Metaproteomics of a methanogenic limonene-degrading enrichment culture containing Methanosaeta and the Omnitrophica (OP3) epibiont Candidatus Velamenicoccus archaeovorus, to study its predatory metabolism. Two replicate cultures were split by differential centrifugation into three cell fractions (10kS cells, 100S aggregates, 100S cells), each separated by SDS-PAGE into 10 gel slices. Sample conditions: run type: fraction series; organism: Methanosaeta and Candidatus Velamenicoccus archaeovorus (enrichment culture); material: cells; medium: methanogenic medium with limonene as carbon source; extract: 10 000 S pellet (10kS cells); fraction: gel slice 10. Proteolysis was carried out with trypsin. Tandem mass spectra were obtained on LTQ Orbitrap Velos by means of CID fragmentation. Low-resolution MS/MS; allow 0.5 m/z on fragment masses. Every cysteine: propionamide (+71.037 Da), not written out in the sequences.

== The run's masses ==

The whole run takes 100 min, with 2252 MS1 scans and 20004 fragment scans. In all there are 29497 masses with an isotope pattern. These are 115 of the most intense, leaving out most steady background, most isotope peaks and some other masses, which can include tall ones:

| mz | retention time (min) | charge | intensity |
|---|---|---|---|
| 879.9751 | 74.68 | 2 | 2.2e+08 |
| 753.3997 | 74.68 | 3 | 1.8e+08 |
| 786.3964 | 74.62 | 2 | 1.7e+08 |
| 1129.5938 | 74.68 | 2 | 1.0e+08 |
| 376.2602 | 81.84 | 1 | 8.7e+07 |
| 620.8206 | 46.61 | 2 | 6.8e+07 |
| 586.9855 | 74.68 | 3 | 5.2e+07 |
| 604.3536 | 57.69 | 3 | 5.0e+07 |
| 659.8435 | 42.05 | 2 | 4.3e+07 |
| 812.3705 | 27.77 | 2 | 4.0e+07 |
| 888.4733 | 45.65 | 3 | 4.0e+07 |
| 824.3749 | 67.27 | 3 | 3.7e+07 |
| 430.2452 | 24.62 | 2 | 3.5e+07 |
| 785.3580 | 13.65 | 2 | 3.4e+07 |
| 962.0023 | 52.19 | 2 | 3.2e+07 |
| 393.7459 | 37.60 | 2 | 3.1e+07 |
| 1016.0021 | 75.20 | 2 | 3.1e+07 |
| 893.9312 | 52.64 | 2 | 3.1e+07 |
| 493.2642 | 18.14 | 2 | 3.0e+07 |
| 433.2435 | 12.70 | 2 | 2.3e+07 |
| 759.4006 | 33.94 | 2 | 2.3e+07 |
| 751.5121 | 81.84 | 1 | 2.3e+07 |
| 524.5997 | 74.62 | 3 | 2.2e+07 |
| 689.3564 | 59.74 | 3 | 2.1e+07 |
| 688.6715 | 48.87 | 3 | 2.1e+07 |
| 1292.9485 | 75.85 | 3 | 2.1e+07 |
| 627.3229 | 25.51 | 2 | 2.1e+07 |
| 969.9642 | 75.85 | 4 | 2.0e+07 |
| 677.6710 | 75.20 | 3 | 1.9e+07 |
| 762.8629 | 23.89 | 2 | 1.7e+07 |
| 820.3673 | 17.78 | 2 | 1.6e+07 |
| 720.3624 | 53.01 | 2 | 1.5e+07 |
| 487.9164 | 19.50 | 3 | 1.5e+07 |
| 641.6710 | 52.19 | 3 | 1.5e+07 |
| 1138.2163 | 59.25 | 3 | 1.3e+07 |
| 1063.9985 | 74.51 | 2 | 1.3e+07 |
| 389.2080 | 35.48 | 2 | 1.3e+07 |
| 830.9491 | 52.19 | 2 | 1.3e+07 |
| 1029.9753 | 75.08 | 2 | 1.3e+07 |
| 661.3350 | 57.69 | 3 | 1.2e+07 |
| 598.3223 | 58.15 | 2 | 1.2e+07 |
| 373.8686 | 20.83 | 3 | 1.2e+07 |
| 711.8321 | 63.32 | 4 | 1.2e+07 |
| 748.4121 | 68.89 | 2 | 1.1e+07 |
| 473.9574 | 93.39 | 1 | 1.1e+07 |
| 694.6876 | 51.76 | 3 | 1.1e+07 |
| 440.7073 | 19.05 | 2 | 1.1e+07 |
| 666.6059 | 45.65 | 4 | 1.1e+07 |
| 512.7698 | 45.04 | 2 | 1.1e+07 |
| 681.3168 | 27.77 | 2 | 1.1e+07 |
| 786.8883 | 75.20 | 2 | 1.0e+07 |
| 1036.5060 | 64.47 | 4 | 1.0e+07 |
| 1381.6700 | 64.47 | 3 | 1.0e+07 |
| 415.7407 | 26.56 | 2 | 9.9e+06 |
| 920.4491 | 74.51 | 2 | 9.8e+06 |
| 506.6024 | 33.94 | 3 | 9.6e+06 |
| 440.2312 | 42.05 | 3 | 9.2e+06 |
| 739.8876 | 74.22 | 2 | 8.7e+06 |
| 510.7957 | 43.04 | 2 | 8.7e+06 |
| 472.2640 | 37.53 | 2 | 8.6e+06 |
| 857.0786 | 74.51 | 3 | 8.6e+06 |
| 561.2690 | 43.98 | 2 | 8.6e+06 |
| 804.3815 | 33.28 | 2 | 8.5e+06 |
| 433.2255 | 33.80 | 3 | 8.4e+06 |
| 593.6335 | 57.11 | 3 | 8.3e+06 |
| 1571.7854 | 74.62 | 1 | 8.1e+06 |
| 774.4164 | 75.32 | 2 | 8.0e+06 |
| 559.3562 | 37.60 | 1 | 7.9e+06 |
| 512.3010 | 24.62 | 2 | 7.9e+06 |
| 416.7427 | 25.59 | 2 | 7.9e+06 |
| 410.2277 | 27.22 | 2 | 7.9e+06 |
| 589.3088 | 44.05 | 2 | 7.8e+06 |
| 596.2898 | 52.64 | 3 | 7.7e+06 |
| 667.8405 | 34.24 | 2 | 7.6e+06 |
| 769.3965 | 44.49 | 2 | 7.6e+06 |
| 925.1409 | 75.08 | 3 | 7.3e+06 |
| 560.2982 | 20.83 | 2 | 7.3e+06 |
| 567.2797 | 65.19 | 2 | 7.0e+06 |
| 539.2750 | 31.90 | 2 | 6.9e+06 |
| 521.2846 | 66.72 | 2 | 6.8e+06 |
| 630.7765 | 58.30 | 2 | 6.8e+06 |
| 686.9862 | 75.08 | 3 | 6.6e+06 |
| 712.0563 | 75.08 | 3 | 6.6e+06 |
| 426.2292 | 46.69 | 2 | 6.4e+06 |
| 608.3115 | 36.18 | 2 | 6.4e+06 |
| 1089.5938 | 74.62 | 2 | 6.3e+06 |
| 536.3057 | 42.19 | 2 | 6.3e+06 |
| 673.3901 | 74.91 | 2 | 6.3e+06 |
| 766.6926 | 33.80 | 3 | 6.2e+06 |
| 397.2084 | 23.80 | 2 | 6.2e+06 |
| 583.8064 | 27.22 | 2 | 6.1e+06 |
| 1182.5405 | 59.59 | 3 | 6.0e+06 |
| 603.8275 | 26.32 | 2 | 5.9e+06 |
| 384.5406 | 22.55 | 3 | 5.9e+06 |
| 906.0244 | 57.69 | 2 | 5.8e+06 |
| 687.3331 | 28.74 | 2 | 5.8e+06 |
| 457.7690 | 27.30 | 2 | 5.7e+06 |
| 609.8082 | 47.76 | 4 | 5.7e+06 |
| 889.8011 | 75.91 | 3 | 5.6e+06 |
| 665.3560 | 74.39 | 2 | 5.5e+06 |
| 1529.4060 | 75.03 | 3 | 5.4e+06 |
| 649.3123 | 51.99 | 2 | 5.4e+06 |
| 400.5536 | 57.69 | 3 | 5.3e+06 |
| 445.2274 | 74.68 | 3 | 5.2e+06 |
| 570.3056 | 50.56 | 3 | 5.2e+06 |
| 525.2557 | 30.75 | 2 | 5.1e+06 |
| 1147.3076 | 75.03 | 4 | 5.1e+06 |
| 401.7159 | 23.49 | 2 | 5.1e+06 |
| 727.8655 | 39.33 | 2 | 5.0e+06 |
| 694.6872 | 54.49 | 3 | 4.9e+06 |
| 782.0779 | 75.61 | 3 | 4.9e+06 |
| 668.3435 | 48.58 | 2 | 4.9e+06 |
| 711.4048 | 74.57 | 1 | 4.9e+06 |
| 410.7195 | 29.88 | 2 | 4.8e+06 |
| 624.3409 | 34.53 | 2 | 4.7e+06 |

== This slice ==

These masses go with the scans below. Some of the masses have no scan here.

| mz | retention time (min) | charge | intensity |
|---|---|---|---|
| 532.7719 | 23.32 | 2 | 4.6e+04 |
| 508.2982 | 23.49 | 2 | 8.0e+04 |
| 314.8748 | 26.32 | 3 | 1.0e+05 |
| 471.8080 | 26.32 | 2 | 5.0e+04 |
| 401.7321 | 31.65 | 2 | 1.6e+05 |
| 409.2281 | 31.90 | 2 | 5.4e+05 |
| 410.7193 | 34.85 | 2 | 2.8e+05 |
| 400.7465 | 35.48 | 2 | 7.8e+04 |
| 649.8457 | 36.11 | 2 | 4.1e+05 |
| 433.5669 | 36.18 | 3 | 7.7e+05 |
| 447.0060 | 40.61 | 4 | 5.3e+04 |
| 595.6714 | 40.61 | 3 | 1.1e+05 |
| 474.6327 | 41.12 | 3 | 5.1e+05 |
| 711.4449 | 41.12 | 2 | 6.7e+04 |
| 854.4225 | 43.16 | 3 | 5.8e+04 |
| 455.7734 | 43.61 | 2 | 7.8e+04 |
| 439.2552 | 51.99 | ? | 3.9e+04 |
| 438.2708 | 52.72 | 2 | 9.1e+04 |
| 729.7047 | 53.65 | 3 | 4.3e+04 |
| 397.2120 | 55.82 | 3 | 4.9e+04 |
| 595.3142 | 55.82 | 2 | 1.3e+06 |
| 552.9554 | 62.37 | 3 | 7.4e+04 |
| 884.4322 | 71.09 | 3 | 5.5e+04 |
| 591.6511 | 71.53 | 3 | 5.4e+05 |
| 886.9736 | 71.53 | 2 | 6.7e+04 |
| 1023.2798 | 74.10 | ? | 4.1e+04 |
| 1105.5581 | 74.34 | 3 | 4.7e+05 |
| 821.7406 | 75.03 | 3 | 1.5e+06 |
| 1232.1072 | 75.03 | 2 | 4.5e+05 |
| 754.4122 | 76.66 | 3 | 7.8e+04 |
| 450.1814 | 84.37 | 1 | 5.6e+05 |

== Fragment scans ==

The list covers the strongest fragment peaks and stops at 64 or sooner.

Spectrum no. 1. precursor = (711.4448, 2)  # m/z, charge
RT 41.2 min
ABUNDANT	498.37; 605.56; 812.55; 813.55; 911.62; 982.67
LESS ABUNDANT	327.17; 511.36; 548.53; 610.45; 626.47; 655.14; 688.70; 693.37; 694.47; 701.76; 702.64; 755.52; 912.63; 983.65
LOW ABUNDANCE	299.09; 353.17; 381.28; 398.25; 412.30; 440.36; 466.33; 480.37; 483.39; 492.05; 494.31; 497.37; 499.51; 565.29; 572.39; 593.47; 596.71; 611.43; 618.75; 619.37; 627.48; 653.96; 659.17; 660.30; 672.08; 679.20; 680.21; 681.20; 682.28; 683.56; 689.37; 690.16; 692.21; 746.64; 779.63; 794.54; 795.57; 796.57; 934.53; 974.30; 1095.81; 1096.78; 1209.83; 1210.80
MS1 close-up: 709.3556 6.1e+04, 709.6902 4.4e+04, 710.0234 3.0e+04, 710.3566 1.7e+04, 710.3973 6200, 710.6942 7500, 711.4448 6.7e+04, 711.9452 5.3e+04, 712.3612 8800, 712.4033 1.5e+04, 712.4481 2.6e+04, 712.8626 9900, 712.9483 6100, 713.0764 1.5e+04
Best match: IVNLAVGEKPILR
Posterior probability: 99%
Explained peaks:
812.55,y7
911.62,y8
605.56,y11^2
982.67,y9
813.55,y7 M+1
498.37,y4
912.63,y8 M+1
626.47,y5
983.65,y9 M+1
702.64,precursor-H2O^2
327.17,b3
655.14,y12^2
511.36,b5
755.52,y6
548.53,y10^2
610.45,b6
494.31,b5-NH3
593.47,b6-NH3
796.57,b8
412.30,a4
627.48,y5 M+1
1095.81,y10
1209.83,y11
795.57,y7-NH3
483.39,a5
440.36,b4
499.51,y4 M+1
794.54,y7-H2O
611.43,b6 M+1
1096.78,y10 M+1
1210.80,y11 M+1
480.37,y4-H2O

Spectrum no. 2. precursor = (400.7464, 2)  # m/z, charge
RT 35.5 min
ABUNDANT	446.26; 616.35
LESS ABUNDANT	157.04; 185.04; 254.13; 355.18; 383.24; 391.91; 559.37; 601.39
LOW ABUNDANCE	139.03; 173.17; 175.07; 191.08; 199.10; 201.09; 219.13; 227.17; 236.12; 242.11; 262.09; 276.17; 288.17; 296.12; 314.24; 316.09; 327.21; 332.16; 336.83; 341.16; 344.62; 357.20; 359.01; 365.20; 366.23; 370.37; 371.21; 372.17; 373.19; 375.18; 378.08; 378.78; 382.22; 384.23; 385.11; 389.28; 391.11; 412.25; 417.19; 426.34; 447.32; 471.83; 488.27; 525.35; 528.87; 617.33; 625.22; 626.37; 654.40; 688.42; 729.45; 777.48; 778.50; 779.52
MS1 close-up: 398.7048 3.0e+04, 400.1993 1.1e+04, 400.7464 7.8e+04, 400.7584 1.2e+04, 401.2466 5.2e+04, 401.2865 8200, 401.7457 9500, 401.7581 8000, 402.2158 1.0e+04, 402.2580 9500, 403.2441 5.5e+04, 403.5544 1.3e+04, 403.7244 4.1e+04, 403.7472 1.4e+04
Best match: ALGIALDK
Posterior probability: 99%
Explained peaks:
616.35,y6
446.26,y4
391.91,precursor-H2O^2
185.04,b2
157.04,a2
559.37,y5
355.18,b4
327.21,a4
617.33,y6 M+1
242.11,b3
365.20,y7^2
357.20,y3-H2O
447.32,y4 M+1

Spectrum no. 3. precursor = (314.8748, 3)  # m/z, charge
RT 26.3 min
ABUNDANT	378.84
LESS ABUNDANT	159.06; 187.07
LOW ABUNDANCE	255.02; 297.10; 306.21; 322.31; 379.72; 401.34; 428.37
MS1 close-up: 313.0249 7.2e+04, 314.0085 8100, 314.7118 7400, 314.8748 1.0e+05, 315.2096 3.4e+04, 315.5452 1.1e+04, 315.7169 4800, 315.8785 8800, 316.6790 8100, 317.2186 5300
Best match: SVIINLKR
Posterior probability: 90%
Explained peaks:
378.84,y6^2
159.06,a2
187.07,b2
322.31,y5^2

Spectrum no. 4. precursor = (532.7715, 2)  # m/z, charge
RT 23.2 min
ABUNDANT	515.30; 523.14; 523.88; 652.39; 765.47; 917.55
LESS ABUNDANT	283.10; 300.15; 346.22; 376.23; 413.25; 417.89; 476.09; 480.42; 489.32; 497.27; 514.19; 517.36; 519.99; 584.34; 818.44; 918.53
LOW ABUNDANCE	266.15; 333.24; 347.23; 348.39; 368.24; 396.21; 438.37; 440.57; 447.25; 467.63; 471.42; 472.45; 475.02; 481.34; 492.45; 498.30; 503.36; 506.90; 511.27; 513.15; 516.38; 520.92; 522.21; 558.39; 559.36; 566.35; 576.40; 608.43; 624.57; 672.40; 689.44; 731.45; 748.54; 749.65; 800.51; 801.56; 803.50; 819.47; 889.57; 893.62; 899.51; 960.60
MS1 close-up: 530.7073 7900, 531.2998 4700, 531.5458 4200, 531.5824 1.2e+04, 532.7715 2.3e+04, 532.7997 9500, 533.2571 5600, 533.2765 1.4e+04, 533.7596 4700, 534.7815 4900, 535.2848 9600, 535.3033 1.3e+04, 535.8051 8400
Best match: NGQIYLNDK
Posterior probability: 99%
Explained peaks:
523.88,precursor-H2O^2
652.39,y5
765.47,y6
300.15,b3
489.32,y4
413.25,b4
376.23,y3
283.10,b3-NH3
476.09,y8^2
672.40,b6-NH3
438.37,y7-H2O^2
559.36,b5-NH3
893.62,y7
396.21,b4-NH3
447.25,y7^2
689.44,b6
576.40,b5
803.50,b7
558.39,b5-H2O

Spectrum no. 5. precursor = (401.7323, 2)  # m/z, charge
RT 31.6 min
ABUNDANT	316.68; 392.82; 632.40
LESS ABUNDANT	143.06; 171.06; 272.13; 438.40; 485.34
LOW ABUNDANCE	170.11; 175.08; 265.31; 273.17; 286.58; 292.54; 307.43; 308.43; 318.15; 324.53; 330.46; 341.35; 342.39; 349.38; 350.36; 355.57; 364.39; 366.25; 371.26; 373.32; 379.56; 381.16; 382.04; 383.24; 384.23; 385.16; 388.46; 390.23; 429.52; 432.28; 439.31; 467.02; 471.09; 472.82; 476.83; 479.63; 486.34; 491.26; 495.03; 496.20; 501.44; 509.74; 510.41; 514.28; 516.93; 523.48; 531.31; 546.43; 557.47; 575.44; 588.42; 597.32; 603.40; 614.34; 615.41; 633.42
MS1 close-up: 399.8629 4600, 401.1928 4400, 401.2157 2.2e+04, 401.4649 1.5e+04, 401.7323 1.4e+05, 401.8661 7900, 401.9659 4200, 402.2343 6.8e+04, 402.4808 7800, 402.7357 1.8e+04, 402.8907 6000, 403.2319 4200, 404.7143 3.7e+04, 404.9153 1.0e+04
Best match: AVFNVPR
Posterior probability: 99%
Explained peaks:
632.40,y5
316.68,y5^2
392.82,precursor-H2O^2
485.34,y4
171.06,b2
272.13,y2
143.06,a2
531.31,b5
514.28,b5-NH3
318.15,b3
371.26,y3
633.42,y5 M+1
486.34,y4 M+1
432.28,b4
366.25,y6^2
175.08,y1

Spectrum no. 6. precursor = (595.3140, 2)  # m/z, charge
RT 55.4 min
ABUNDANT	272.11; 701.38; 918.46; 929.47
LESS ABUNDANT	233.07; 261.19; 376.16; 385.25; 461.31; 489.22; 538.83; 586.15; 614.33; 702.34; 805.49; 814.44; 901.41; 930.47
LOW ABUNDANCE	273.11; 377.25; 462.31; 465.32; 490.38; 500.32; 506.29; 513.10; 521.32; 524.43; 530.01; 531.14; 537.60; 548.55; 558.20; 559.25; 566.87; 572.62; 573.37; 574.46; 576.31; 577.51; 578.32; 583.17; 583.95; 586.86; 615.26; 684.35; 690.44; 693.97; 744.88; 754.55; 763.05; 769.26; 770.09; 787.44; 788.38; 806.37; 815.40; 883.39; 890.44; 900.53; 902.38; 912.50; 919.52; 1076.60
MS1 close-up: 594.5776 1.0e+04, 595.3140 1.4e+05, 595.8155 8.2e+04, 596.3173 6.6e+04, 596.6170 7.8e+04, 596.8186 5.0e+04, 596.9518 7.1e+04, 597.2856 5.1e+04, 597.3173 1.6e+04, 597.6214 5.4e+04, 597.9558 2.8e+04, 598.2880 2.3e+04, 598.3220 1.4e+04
Best match: IFDISNDIPR
Posterior probability: 99%
Explained peaks:
929.47,y8
701.38,y6
272.11,y2
918.46,b8
376.16,b3
814.44,y7
930.47,y8 M+1
614.33,y5
461.31,a4
489.22,b4
261.19,b2
233.07,a2
702.34,y6 M+1
805.49,b7
586.15,precursor-H2O^2
538.83,y9^2
901.41,b8-NH3
385.25,y3
576.31,b5
919.52,b8 M+1
900.53,b8-H2O
500.32,y4
1076.60,y9
558.20,b5-H2O
815.40,y7 M+1
787.44,b7-H2O
806.37,b7 M+1
890.44,a8
690.44,b6
377.25,b3 M+1
490.38,b4 M+1
465.32,y8^2
684.35,y6-NH3
615.26,y5 M+1
902.38,b8-NH3 M+1

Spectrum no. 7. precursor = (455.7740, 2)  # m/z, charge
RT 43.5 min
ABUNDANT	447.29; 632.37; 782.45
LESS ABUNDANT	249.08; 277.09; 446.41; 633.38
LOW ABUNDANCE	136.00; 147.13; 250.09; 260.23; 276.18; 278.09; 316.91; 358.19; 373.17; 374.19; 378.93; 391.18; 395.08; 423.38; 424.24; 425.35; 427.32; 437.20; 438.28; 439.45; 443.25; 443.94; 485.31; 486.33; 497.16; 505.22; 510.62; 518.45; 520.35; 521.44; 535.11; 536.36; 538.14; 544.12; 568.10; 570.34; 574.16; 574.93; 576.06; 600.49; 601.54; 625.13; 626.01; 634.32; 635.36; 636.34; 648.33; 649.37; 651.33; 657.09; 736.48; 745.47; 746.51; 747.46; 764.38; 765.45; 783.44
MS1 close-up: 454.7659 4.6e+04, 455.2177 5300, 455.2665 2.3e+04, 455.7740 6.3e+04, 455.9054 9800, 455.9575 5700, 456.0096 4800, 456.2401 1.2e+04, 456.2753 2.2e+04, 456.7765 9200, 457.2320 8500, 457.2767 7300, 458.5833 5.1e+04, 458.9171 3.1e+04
Best match: KFDFIIK
Posterior probability: 99%
Explained peaks:
782.45,y6
764.38,b6
635.36,y5
520.35,y4
783.44,y6 M+1
651.33,b5
391.18,b3
636.34,y5 M+1
521.44,y4 M+1

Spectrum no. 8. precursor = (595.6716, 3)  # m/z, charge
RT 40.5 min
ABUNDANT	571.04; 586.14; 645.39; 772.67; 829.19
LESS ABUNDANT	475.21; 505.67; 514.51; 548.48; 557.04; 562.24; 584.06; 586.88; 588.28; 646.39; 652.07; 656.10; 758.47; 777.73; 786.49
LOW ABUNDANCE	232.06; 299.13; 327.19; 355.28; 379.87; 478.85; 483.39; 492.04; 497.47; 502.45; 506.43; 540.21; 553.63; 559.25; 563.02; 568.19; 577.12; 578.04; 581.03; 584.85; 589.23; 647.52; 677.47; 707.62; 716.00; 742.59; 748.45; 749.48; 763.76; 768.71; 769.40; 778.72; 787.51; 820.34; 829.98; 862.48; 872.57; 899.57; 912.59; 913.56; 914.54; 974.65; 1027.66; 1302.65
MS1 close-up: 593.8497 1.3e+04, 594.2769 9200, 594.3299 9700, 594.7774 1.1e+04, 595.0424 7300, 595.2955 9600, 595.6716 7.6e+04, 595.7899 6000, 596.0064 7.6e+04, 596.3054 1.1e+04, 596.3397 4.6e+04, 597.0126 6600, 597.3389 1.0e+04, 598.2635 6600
Best match: KILKPEGFNIGINEGR
Posterior probability: 99%
Explained peaks:
645.39,y6
829.19,y15^2
571.04,b10^2
772.67,y14^2
646.39,y6 M+1
475.21,y4
514.51,b9^2
652.07,y12^2
588.28,y5
758.47,y7
656.10,b12^2
777.73,b14^2
913.56,b8
483.39,b4
355.28,b3
749.48,b7-NH3
716.00,y13^2
1027.66,b9
872.57,y8
748.45,b7-H2O
589.23,y5 M+1
379.87,y7^2
232.06,y2
914.54,b8 M+1
1302.65,y12

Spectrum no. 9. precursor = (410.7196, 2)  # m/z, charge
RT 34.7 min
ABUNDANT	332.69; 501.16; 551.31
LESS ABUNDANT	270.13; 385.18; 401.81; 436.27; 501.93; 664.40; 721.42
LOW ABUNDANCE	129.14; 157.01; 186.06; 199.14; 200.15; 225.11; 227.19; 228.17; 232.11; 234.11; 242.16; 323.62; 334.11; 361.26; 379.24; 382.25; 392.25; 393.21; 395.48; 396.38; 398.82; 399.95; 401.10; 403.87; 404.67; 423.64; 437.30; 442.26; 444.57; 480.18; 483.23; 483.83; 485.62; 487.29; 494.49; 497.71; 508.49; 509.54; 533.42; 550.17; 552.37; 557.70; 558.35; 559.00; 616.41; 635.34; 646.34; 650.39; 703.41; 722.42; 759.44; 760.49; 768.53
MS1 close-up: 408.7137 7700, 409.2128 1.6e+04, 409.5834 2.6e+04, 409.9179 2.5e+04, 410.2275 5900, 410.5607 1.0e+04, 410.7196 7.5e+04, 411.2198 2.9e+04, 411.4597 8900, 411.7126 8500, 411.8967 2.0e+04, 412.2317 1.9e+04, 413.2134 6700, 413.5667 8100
Best match: none found

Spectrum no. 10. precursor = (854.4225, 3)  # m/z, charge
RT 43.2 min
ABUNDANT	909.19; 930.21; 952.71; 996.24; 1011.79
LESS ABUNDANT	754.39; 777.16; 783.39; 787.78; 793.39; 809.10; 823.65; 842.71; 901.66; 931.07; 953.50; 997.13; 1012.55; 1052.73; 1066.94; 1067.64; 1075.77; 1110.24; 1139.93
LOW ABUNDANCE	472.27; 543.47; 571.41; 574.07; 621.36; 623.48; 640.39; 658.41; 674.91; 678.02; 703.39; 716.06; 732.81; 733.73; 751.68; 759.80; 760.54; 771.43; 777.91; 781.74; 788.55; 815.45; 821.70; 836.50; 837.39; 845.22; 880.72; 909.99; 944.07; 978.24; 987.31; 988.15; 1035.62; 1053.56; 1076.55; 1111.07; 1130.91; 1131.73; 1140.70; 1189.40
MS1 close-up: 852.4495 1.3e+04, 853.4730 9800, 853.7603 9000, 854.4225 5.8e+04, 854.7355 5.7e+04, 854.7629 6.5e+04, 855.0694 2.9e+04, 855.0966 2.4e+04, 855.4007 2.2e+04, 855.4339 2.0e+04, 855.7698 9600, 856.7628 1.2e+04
Best match: LAVQQYGGQDAGQVTVSLQDGDRR
Posterior probability: 90%
Explained peaks:
930.21,y18^2
1011.79,y19^2
1075.77,y20^2
793.39,y22^3
901.66,y17^2
1139.93,y21^2
809.10,y15^2
703.39,b6
760.54,b7
716.06,y13^2

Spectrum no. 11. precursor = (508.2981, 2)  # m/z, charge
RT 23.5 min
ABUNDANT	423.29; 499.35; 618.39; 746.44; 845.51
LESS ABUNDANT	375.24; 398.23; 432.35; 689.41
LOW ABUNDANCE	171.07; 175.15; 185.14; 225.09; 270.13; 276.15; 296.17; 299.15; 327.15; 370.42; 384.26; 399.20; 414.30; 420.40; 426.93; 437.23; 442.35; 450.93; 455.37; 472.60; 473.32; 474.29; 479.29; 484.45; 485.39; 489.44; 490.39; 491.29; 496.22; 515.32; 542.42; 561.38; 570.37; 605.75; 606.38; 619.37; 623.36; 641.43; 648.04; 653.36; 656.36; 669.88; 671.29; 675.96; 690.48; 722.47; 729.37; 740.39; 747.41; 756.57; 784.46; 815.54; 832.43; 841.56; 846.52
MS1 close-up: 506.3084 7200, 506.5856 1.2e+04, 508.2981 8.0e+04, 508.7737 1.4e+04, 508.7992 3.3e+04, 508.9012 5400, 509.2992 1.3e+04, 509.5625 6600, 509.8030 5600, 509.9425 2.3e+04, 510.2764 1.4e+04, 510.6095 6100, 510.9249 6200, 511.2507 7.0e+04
Best match: AVVGAGSVVTR
Posterior probability: 99%
Explained peaks:
423.29,y9^2
746.44,y8
618.39,y6
499.35,precursor-H2O^2
845.51,y9
398.23,b5
689.41,y7
375.24,y3
561.38,y5
299.15,a4
270.13,b3
641.43,b8
455.37,b6
740.39,b9
276.15,y2
171.07,b2
474.29,y4
623.36,b8-H2O
619.37,y6 M+1
747.41,y8 M+1
327.15,b4
542.42,b7
846.52,y9 M+1
841.56,b10
722.47,b9-H2O
690.48,y7 M+1
175.15,y1
399.20,b5 M+1

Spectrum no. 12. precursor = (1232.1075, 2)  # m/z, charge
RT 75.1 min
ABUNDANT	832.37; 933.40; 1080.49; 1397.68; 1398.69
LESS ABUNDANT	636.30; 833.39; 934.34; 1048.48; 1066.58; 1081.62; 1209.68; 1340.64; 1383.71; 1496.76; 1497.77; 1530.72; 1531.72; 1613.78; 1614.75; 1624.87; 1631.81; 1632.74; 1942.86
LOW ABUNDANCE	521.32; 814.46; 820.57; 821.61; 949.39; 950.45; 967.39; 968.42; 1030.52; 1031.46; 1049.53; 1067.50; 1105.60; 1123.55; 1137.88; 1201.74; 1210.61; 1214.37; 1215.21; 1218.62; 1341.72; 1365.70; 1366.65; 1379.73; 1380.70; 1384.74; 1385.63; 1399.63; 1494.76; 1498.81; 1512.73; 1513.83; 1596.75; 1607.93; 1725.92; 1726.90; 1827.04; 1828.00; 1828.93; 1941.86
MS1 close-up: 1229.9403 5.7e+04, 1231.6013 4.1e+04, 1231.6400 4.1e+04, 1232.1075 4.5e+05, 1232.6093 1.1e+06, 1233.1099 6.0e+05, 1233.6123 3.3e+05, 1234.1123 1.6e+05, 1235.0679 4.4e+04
Best match: FAGFVDTTQVGLFFTPVDEGSTK
Posterior probability: 99%
Explained peaks:
1397.68,y13
832.37,y8
1398.69,y13 M+1
933.40,y9
1080.49,y10
1066.58,b10
1631.81,b15
1530.72,b14
1496.76,y14
833.39,y8 M+1
1497.77,y14 M+1
1613.78,b15-H2O
934.34,y9 M+1
1081.62,y10 M+1
1048.48,b10-H2O
1383.71,b13
636.30,y6
1632.74,b15 M+1
1531.72,b14 M+1
1942.86,b18
1340.64,y12
1624.87,y15
1941.86,y18
967.39,b9
1067.50,b10 M+1
521.32,y5
949.39,b9-H2O
1384.74,b13 M+1
1725.92,y16
1380.70,y13-NH3
1365.70,b13-H2O
1123.55,b11
1341.72,y12 M+1
1726.90,y16 M+1
1827.04,y17
1218.62,b12-H2O
1513.83,b14-NH3
1379.73,y13-H2O
968.42,b9 M+1
814.46,y8-H2O
1105.60,b11-H2O
1512.73,b14-H2O

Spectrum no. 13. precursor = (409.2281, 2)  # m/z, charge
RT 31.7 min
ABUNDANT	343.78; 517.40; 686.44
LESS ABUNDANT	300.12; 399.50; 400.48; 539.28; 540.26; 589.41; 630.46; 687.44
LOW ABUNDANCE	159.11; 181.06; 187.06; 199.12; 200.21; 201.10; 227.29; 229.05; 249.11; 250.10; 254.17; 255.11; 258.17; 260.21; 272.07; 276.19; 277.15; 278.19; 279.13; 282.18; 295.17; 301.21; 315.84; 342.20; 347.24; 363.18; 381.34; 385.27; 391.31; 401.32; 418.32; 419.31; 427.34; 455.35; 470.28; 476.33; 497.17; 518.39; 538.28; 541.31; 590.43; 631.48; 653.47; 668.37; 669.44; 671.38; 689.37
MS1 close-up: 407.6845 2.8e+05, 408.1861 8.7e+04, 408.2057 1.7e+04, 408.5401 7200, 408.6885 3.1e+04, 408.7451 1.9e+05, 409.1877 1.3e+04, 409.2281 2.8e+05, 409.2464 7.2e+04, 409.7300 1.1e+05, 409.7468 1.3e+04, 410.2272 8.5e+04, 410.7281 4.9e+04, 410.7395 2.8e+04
Best match: MPLLSEK
Posterior probability: 99%
Explained peaks:
686.44,y6
343.78,y6^2
589.41,y5
400.48,precursor-H2O^2
687.44,y6 M+1
476.33,y4
363.18,y3
590.43,y5 M+1
276.19,y2
342.20,b3
201.10,a2
229.05,b2
671.38,b6
258.17,y2-H2O
295.17,y5^2

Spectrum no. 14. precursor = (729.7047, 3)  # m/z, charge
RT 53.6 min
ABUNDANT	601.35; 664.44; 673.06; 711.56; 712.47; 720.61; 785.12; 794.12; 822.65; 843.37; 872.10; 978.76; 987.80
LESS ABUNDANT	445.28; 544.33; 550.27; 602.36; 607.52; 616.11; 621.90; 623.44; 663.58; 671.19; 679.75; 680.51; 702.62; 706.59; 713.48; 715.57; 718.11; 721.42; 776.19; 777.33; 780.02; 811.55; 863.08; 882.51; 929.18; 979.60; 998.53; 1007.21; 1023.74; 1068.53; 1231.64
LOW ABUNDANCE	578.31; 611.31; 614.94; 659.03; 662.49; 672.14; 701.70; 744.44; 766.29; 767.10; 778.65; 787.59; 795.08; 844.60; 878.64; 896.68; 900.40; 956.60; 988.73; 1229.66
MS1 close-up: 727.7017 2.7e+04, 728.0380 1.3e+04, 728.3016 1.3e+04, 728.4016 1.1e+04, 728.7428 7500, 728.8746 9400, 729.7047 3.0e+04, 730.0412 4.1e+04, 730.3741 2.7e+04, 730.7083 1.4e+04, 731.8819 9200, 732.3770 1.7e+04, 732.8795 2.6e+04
Best match: VNSYSEVHDSILLEGVNVGR
Posterior probability: 99%
Explained peaks:
601.35,y6
794.12,b14^2
978.76,b18^2
822.65,b15^2
872.10,b16^2
987.80,y18^2
673.06,b12^2
785.12,b14-H2O^2
720.61,b13-H2O^2
843.37,y8
1007.21,b19^2
544.33,y5
602.36,y6 M+1
929.18,b17^2
445.28,y4
1231.64,b11
956.60,y9

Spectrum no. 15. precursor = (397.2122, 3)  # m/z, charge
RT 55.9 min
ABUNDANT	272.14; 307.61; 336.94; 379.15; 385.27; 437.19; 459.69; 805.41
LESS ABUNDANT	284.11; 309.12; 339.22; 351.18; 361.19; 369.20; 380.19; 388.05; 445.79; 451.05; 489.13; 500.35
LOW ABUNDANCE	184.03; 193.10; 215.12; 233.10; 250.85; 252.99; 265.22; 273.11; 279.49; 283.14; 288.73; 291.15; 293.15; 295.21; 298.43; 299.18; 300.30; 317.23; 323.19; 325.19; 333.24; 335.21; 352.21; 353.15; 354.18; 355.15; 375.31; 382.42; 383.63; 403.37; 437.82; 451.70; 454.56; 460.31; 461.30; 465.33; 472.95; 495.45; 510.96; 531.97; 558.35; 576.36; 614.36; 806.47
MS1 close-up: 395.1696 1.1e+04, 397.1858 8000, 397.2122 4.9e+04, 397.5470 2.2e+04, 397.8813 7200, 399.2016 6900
The same neutral mass as scan 6, at another charge and at about the same time. Recurring here: scan 6's b5, b7, y2, y3, y4, y5 and y8^2.
Best match: IFDISNDIPR
Posterior probability: 99%
Explained peaks:
272.14,y2
805.41,b7
385.27,y3
459.69,b8^2
336.94,b6-H2O^2
307.61,y5^2
500.35,y4
351.18,y6^2
403.37,b7^2
576.36,b5
558.35,b5-H2O
614.36,y5
465.33,y8^2
806.47,b7 M+1

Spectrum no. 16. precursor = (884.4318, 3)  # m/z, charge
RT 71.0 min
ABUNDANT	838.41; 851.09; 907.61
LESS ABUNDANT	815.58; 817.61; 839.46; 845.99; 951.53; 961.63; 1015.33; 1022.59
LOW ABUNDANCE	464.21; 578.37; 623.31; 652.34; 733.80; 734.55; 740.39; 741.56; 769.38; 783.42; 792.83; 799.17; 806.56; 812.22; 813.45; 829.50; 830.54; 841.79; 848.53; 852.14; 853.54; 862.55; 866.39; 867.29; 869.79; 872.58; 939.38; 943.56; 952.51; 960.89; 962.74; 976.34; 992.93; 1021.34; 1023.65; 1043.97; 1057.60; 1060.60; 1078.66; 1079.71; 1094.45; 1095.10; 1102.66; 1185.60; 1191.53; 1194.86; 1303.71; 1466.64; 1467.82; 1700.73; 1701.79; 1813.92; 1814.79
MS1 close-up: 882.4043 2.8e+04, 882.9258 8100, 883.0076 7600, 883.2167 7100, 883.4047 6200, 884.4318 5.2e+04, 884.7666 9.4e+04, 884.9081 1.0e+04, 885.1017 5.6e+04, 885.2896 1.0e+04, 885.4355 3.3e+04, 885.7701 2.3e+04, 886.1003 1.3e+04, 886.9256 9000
Best match: LYSMQPLQVDGAYYALPYNPYGK
Posterior probability: 99%
Explained peaks:
838.41,y7
907.61,b16^2
851.09,b15^2
951.53,y8
839.46,y7 M+1
815.58,b14^2
1015.33,y18^2
845.99,y15^2
1022.59,y9
961.63,b8
1303.71,b12
733.80,b13^2
1466.64,b13
623.31,b5
1700.73,b15
1060.60,b9
1814.79,b16 M+1
952.51,y8 M+1
1813.92,b16
578.37,y5
464.21,y4
652.34,b12^2
1185.60,y10
962.74,b8 M+1
1467.82,b13 M+1
943.56,b8-H2O
1023.65,y9 M+1
1701.79,b15 M+1
806.56,b14-H2O^2

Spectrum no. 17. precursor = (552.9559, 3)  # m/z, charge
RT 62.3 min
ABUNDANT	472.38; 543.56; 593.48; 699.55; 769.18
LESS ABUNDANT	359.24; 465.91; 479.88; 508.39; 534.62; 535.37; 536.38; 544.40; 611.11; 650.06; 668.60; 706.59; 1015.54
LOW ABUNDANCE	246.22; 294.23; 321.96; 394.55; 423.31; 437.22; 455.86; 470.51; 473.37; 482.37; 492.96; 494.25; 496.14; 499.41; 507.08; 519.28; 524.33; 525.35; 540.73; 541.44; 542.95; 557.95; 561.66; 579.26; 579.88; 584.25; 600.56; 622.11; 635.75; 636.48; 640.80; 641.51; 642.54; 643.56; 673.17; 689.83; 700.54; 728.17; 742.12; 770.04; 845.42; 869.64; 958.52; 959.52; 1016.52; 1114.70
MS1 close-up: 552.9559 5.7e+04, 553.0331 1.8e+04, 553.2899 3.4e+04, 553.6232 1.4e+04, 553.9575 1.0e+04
Best match: CFDVHDGLGVALLAR
Posterior probability: 99%
Explained peaks:
543.56,y5
472.38,y4
593.48,b11^2
699.55,y7
668.60,y13^2
508.39,b9^2
544.40,y5 M+1
479.88,b8^2
359.24,y3
611.11,y12^2
650.06,b12^2
1015.54,b9
706.59,b13^2
742.12,y14^2 or b14^2
642.54,y6
437.22,b3
700.54,y7 M+1
423.31,b7^2
958.52,b8
473.37,y4 M+1
1016.52,b9 M+1
557.95,b10^2
246.22,y2
492.96,y10^2
959.52,b8 M+1
869.64,y9
561.66,y11^2
845.42,b7
1114.70,b10
643.56,y6 M+1
294.23,a2

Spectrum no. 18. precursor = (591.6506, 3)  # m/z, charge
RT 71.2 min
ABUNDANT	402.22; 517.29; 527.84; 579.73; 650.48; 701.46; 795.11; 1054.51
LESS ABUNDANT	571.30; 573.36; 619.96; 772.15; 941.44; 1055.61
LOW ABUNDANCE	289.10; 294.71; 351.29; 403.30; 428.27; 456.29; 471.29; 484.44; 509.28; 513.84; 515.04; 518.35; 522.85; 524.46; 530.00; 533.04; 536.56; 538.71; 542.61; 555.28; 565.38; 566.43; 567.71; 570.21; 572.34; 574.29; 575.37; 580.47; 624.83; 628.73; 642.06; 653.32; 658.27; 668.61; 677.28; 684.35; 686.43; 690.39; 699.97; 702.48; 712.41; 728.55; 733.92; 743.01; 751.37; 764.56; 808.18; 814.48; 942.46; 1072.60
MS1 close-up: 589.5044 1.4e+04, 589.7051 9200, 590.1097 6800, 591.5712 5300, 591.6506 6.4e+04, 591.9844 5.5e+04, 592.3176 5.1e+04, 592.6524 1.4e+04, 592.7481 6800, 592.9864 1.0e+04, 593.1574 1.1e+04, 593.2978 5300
Best match: ETSGVDLKELIADLNR
Posterior probability: 99%
Explained peaks:
402.22,y3
517.29,y4
650.48,y11^2
701.46,y6
772.15,y14^2
941.44,b9-H2O
619.96,b12-H2O^2
571.30,b6-H2O or y5-NH3
570.21,y5-H2O
456.29,b5-H2O
536.56,y9^2
403.30,y3 M+1
518.35,y4 M+1
699.97,y12^2
686.43,b13^2
942.46,b9-H2O M+1
1072.60,b10
728.55,y13^2
289.10,y2
814.48,y7
743.01,b14^2

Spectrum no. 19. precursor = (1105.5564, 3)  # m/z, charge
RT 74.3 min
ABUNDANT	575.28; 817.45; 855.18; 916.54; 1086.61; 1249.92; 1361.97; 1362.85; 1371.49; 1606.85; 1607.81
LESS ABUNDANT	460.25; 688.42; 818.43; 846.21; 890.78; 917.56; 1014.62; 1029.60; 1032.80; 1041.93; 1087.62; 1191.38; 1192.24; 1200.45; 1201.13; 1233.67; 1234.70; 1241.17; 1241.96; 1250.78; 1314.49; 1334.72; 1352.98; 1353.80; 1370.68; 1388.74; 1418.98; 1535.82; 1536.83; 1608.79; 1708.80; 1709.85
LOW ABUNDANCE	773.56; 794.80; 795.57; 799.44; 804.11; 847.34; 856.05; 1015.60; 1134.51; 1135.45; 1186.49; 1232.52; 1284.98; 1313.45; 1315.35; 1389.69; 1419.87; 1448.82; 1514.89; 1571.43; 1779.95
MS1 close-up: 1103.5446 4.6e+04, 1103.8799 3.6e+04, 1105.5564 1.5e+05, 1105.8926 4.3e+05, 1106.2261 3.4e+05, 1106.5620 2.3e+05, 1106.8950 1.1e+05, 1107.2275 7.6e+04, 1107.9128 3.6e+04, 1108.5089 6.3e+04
Best match: TTYLNPGSPTDKIFAPYNTFGIVEIN(+0.98)GDLR
Posterior probability: 95%
Explained peaks:
1361.97,y25^2
1606.85,b15
1086.61,y10
916.54,y8
855.18,y15^2
817.45,y7
1607.81,b15 M+1
1249.92,b23^2
575.28,y5
1087.62,y10 M+1
1233.67,y11
1314.49,b24^2
1200.45,b22^2
1418.98,y26^2
1708.80,y15
1014.62,b10-H2O
917.56,y8 M+1
1234.70,y11 M+1
1535.82,b14
1709.85,y15 M+1
1041.93,b19^2
890.78,y16^2
688.42,y6
1029.60,y9
1334.72,y12
818.43,y7 M+1
1388.74,b13
460.25,y4
1370.68,b25^2 or b13-H2O
1536.83,b14 M+1
1284.98,y23^2
1448.82,y13
1134.51,b21-H2O^2
1313.45,y24^2
804.11,b15^2
1389.69,b13 M+1
1779.95,y16
799.44,y7-H2O

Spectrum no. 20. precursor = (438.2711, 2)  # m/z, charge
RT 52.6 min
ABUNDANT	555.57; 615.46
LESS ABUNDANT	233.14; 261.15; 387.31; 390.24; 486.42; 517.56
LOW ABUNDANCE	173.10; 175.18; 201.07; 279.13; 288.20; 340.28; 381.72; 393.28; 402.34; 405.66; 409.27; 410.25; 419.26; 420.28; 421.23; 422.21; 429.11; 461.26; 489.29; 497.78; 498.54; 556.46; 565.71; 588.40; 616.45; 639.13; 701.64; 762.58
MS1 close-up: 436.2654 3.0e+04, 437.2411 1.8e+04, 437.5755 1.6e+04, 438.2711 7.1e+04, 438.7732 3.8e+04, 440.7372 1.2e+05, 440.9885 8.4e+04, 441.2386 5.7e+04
Best match: LFEVVLR
Posterior probability: 99%
Explained peaks:
615.46,y5
233.14,a2
261.15,b2
486.42,y4
387.31,y3
390.24,b3
489.29,b4
762.58,y6
288.20,y2
616.45,y5 M+1
175.18,y1
381.72,y6^2
588.40,b5
461.26,a4

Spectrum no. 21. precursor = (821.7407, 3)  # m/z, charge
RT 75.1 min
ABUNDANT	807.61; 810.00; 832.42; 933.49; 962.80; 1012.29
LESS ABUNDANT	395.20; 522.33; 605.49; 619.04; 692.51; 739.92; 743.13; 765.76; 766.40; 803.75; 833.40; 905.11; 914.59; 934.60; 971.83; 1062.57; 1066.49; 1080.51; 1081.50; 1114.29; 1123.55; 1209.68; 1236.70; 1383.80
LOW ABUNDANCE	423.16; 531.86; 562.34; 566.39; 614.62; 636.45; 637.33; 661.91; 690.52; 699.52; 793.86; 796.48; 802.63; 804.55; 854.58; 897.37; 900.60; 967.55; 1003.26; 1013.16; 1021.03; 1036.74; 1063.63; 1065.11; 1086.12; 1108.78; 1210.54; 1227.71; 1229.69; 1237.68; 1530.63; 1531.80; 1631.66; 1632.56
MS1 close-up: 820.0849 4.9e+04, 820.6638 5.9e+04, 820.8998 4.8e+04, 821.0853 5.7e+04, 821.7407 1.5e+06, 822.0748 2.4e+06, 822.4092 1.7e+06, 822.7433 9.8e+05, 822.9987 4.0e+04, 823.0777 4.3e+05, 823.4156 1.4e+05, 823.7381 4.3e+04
Same neutral mass as scan 12, at another charge and at about the same time. The peaks in common include that scan's b9, b10, b11, b13, y6, y8, y9 and y10.
Best match: FAGFVDTTQVGLFFTPVDEGSTK
Posterior probability: 99%
Explained peaks:
832.42,y8
1012.29,y19-H2O^2
933.49,y9
807.61,b15-H2O^2
1236.70,b12
1080.51,y10
692.51,b13^2
1123.55,b11
765.76,b14^2
1114.29,y21-H2O^2
1383.80,b13
619.04,b12^2
833.40,y8 M+1
1066.49,b10
522.33,b5
605.49,y11-H2O^2
1081.50,y10 M+1
1062.57,y10-H2O
905.11,y17-H2O^2
934.60,y9 M+1
971.83,y18^2 or b18^2
739.92,y14-H2O^2
395.20,a4
636.45,y6
562.34,b11^2
690.52,y13-H2O^2
1021.03,y19^2
1237.68,b12 M+1
1108.78,b21^2
1227.71,y11
1065.11,b20^2
1036.74,b19^2
699.52,y13^2
967.55,b9
637.33,b6
661.91,y12-H2O^2
1063.63,y10-H2O M+1
854.58,y16-H2O^2
423.16,b4

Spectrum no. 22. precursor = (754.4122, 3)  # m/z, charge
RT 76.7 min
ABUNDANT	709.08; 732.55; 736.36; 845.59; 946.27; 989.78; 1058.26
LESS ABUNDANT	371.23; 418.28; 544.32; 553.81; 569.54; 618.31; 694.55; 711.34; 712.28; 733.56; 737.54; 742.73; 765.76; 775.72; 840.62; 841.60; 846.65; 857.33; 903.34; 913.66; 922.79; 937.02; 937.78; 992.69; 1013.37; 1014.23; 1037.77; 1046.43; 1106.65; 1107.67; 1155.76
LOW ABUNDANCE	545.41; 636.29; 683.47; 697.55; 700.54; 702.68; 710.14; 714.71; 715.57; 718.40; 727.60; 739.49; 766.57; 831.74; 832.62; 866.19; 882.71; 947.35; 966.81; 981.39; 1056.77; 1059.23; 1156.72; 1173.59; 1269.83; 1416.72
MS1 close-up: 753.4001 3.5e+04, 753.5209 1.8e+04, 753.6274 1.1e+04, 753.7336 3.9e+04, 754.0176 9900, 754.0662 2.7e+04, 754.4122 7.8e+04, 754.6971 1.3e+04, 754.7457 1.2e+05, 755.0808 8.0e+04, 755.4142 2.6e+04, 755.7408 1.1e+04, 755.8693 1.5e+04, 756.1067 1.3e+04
Best match: GLLSPMLQDTVNFINSLSLAK
Posterior probability: 99%
Explained peaks:
946.27,y17^2
732.55,y7
989.78,y18^2
1058.26,b20^2
709.08,b13^2
845.59,y8
913.66,b17-H2O^2
1046.43,y19^2
712.28,b7
775.72,y14^2
840.62,b8
922.79,b17^2
1106.65,y10
733.56,y7 M+1
569.54,b11-H2O^2
371.23,b4
1155.76,b11
846.65,y8 M+1
553.81,y10^2
992.69,y9
618.31,y6
418.28,y4
711.34,y13^2
765.76,b14^2
841.60,b8 M+1
694.55,b7-H2O
866.19,b16^2
1416.72,b13
1156.72,b11 M+1
1269.83,b12
702.68,y13-H2O^2
1056.77,b10

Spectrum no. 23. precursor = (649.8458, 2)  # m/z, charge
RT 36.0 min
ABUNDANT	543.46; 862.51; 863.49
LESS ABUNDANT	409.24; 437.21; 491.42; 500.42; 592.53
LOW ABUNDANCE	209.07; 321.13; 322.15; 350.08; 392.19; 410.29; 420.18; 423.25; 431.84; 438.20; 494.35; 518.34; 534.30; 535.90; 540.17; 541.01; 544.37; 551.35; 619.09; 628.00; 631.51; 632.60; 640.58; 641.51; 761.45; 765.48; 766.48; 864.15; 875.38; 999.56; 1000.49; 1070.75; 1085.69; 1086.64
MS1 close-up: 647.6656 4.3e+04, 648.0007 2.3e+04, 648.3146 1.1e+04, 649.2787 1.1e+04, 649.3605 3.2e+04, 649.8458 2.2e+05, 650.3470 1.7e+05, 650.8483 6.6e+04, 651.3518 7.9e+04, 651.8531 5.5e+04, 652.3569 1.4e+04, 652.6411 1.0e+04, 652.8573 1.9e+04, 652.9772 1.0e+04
Best match: DIAHPITQTFR
Posterior probability: 99%
Explained peaks:
862.51,y7
863.49,y7 M+1
437.21,b4
500.42,y8^2
592.53,y10^2
491.42,y8-H2O^2
409.24,a4
535.90,y9^2
999.56,y8
765.48,y6
431.84,y7^2
438.20,b4 M+1
1000.49,y8 M+1
551.35,y4
423.25,y3
766.48,y6 M+1

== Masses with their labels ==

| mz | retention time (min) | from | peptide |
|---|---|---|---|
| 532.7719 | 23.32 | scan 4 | NGQIYLNDK |
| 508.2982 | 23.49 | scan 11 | AVVGAGSVVTR |
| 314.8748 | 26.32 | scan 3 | SVIINLKR |
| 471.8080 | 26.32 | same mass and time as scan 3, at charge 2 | SVIINLKR |
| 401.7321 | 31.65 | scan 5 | AVFNVPR |
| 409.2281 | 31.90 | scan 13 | MPLLSEK |
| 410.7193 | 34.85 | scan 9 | no label |
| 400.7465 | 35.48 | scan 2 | ALGIALDK |
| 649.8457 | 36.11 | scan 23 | DIAHPITQTFR |
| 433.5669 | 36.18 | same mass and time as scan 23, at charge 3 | DIAHPITQTFR |
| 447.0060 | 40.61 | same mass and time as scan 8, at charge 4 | KILKPEGFNIGINEGR |
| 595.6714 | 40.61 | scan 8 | KILKPEGFNIGINEGR |
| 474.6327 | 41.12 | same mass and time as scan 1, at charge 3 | IVNLAVGEKPILR |
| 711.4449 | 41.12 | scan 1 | IVNLAVGEKPILR |
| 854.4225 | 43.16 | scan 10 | LAVQQYGGQDAGQVTVSLQDGDRR |
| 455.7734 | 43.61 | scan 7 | KFDFIIK |
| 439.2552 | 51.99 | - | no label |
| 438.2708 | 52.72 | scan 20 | LFEVVLR |
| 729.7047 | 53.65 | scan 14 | VNSYSEVHDSILLEGVNVGR |
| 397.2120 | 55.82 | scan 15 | IFDISNDIPR |
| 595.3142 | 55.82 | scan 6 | IFDISNDIPR |
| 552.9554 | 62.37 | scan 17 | CFDVHDGLGVALLAR |
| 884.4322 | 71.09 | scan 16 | LYSMQPLQVDGAYYALPYNPYGK |
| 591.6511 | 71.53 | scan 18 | ETSGVDLKELIADLNR |
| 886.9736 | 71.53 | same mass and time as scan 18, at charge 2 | ETSGVDLKELIADLNR |
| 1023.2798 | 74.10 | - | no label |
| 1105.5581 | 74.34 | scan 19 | TTYLNPGSPTDKIFAPYNTFGIVEIN(+0.98)GDLR |
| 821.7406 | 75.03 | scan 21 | FAGFVDTTQVGLFFTPVDEGSTK |
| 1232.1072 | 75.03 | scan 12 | FAGFVDTTQVGLFFTPVDEGSTK |
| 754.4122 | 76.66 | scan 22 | GLLSPMLQDTVNFINSLSLAK |
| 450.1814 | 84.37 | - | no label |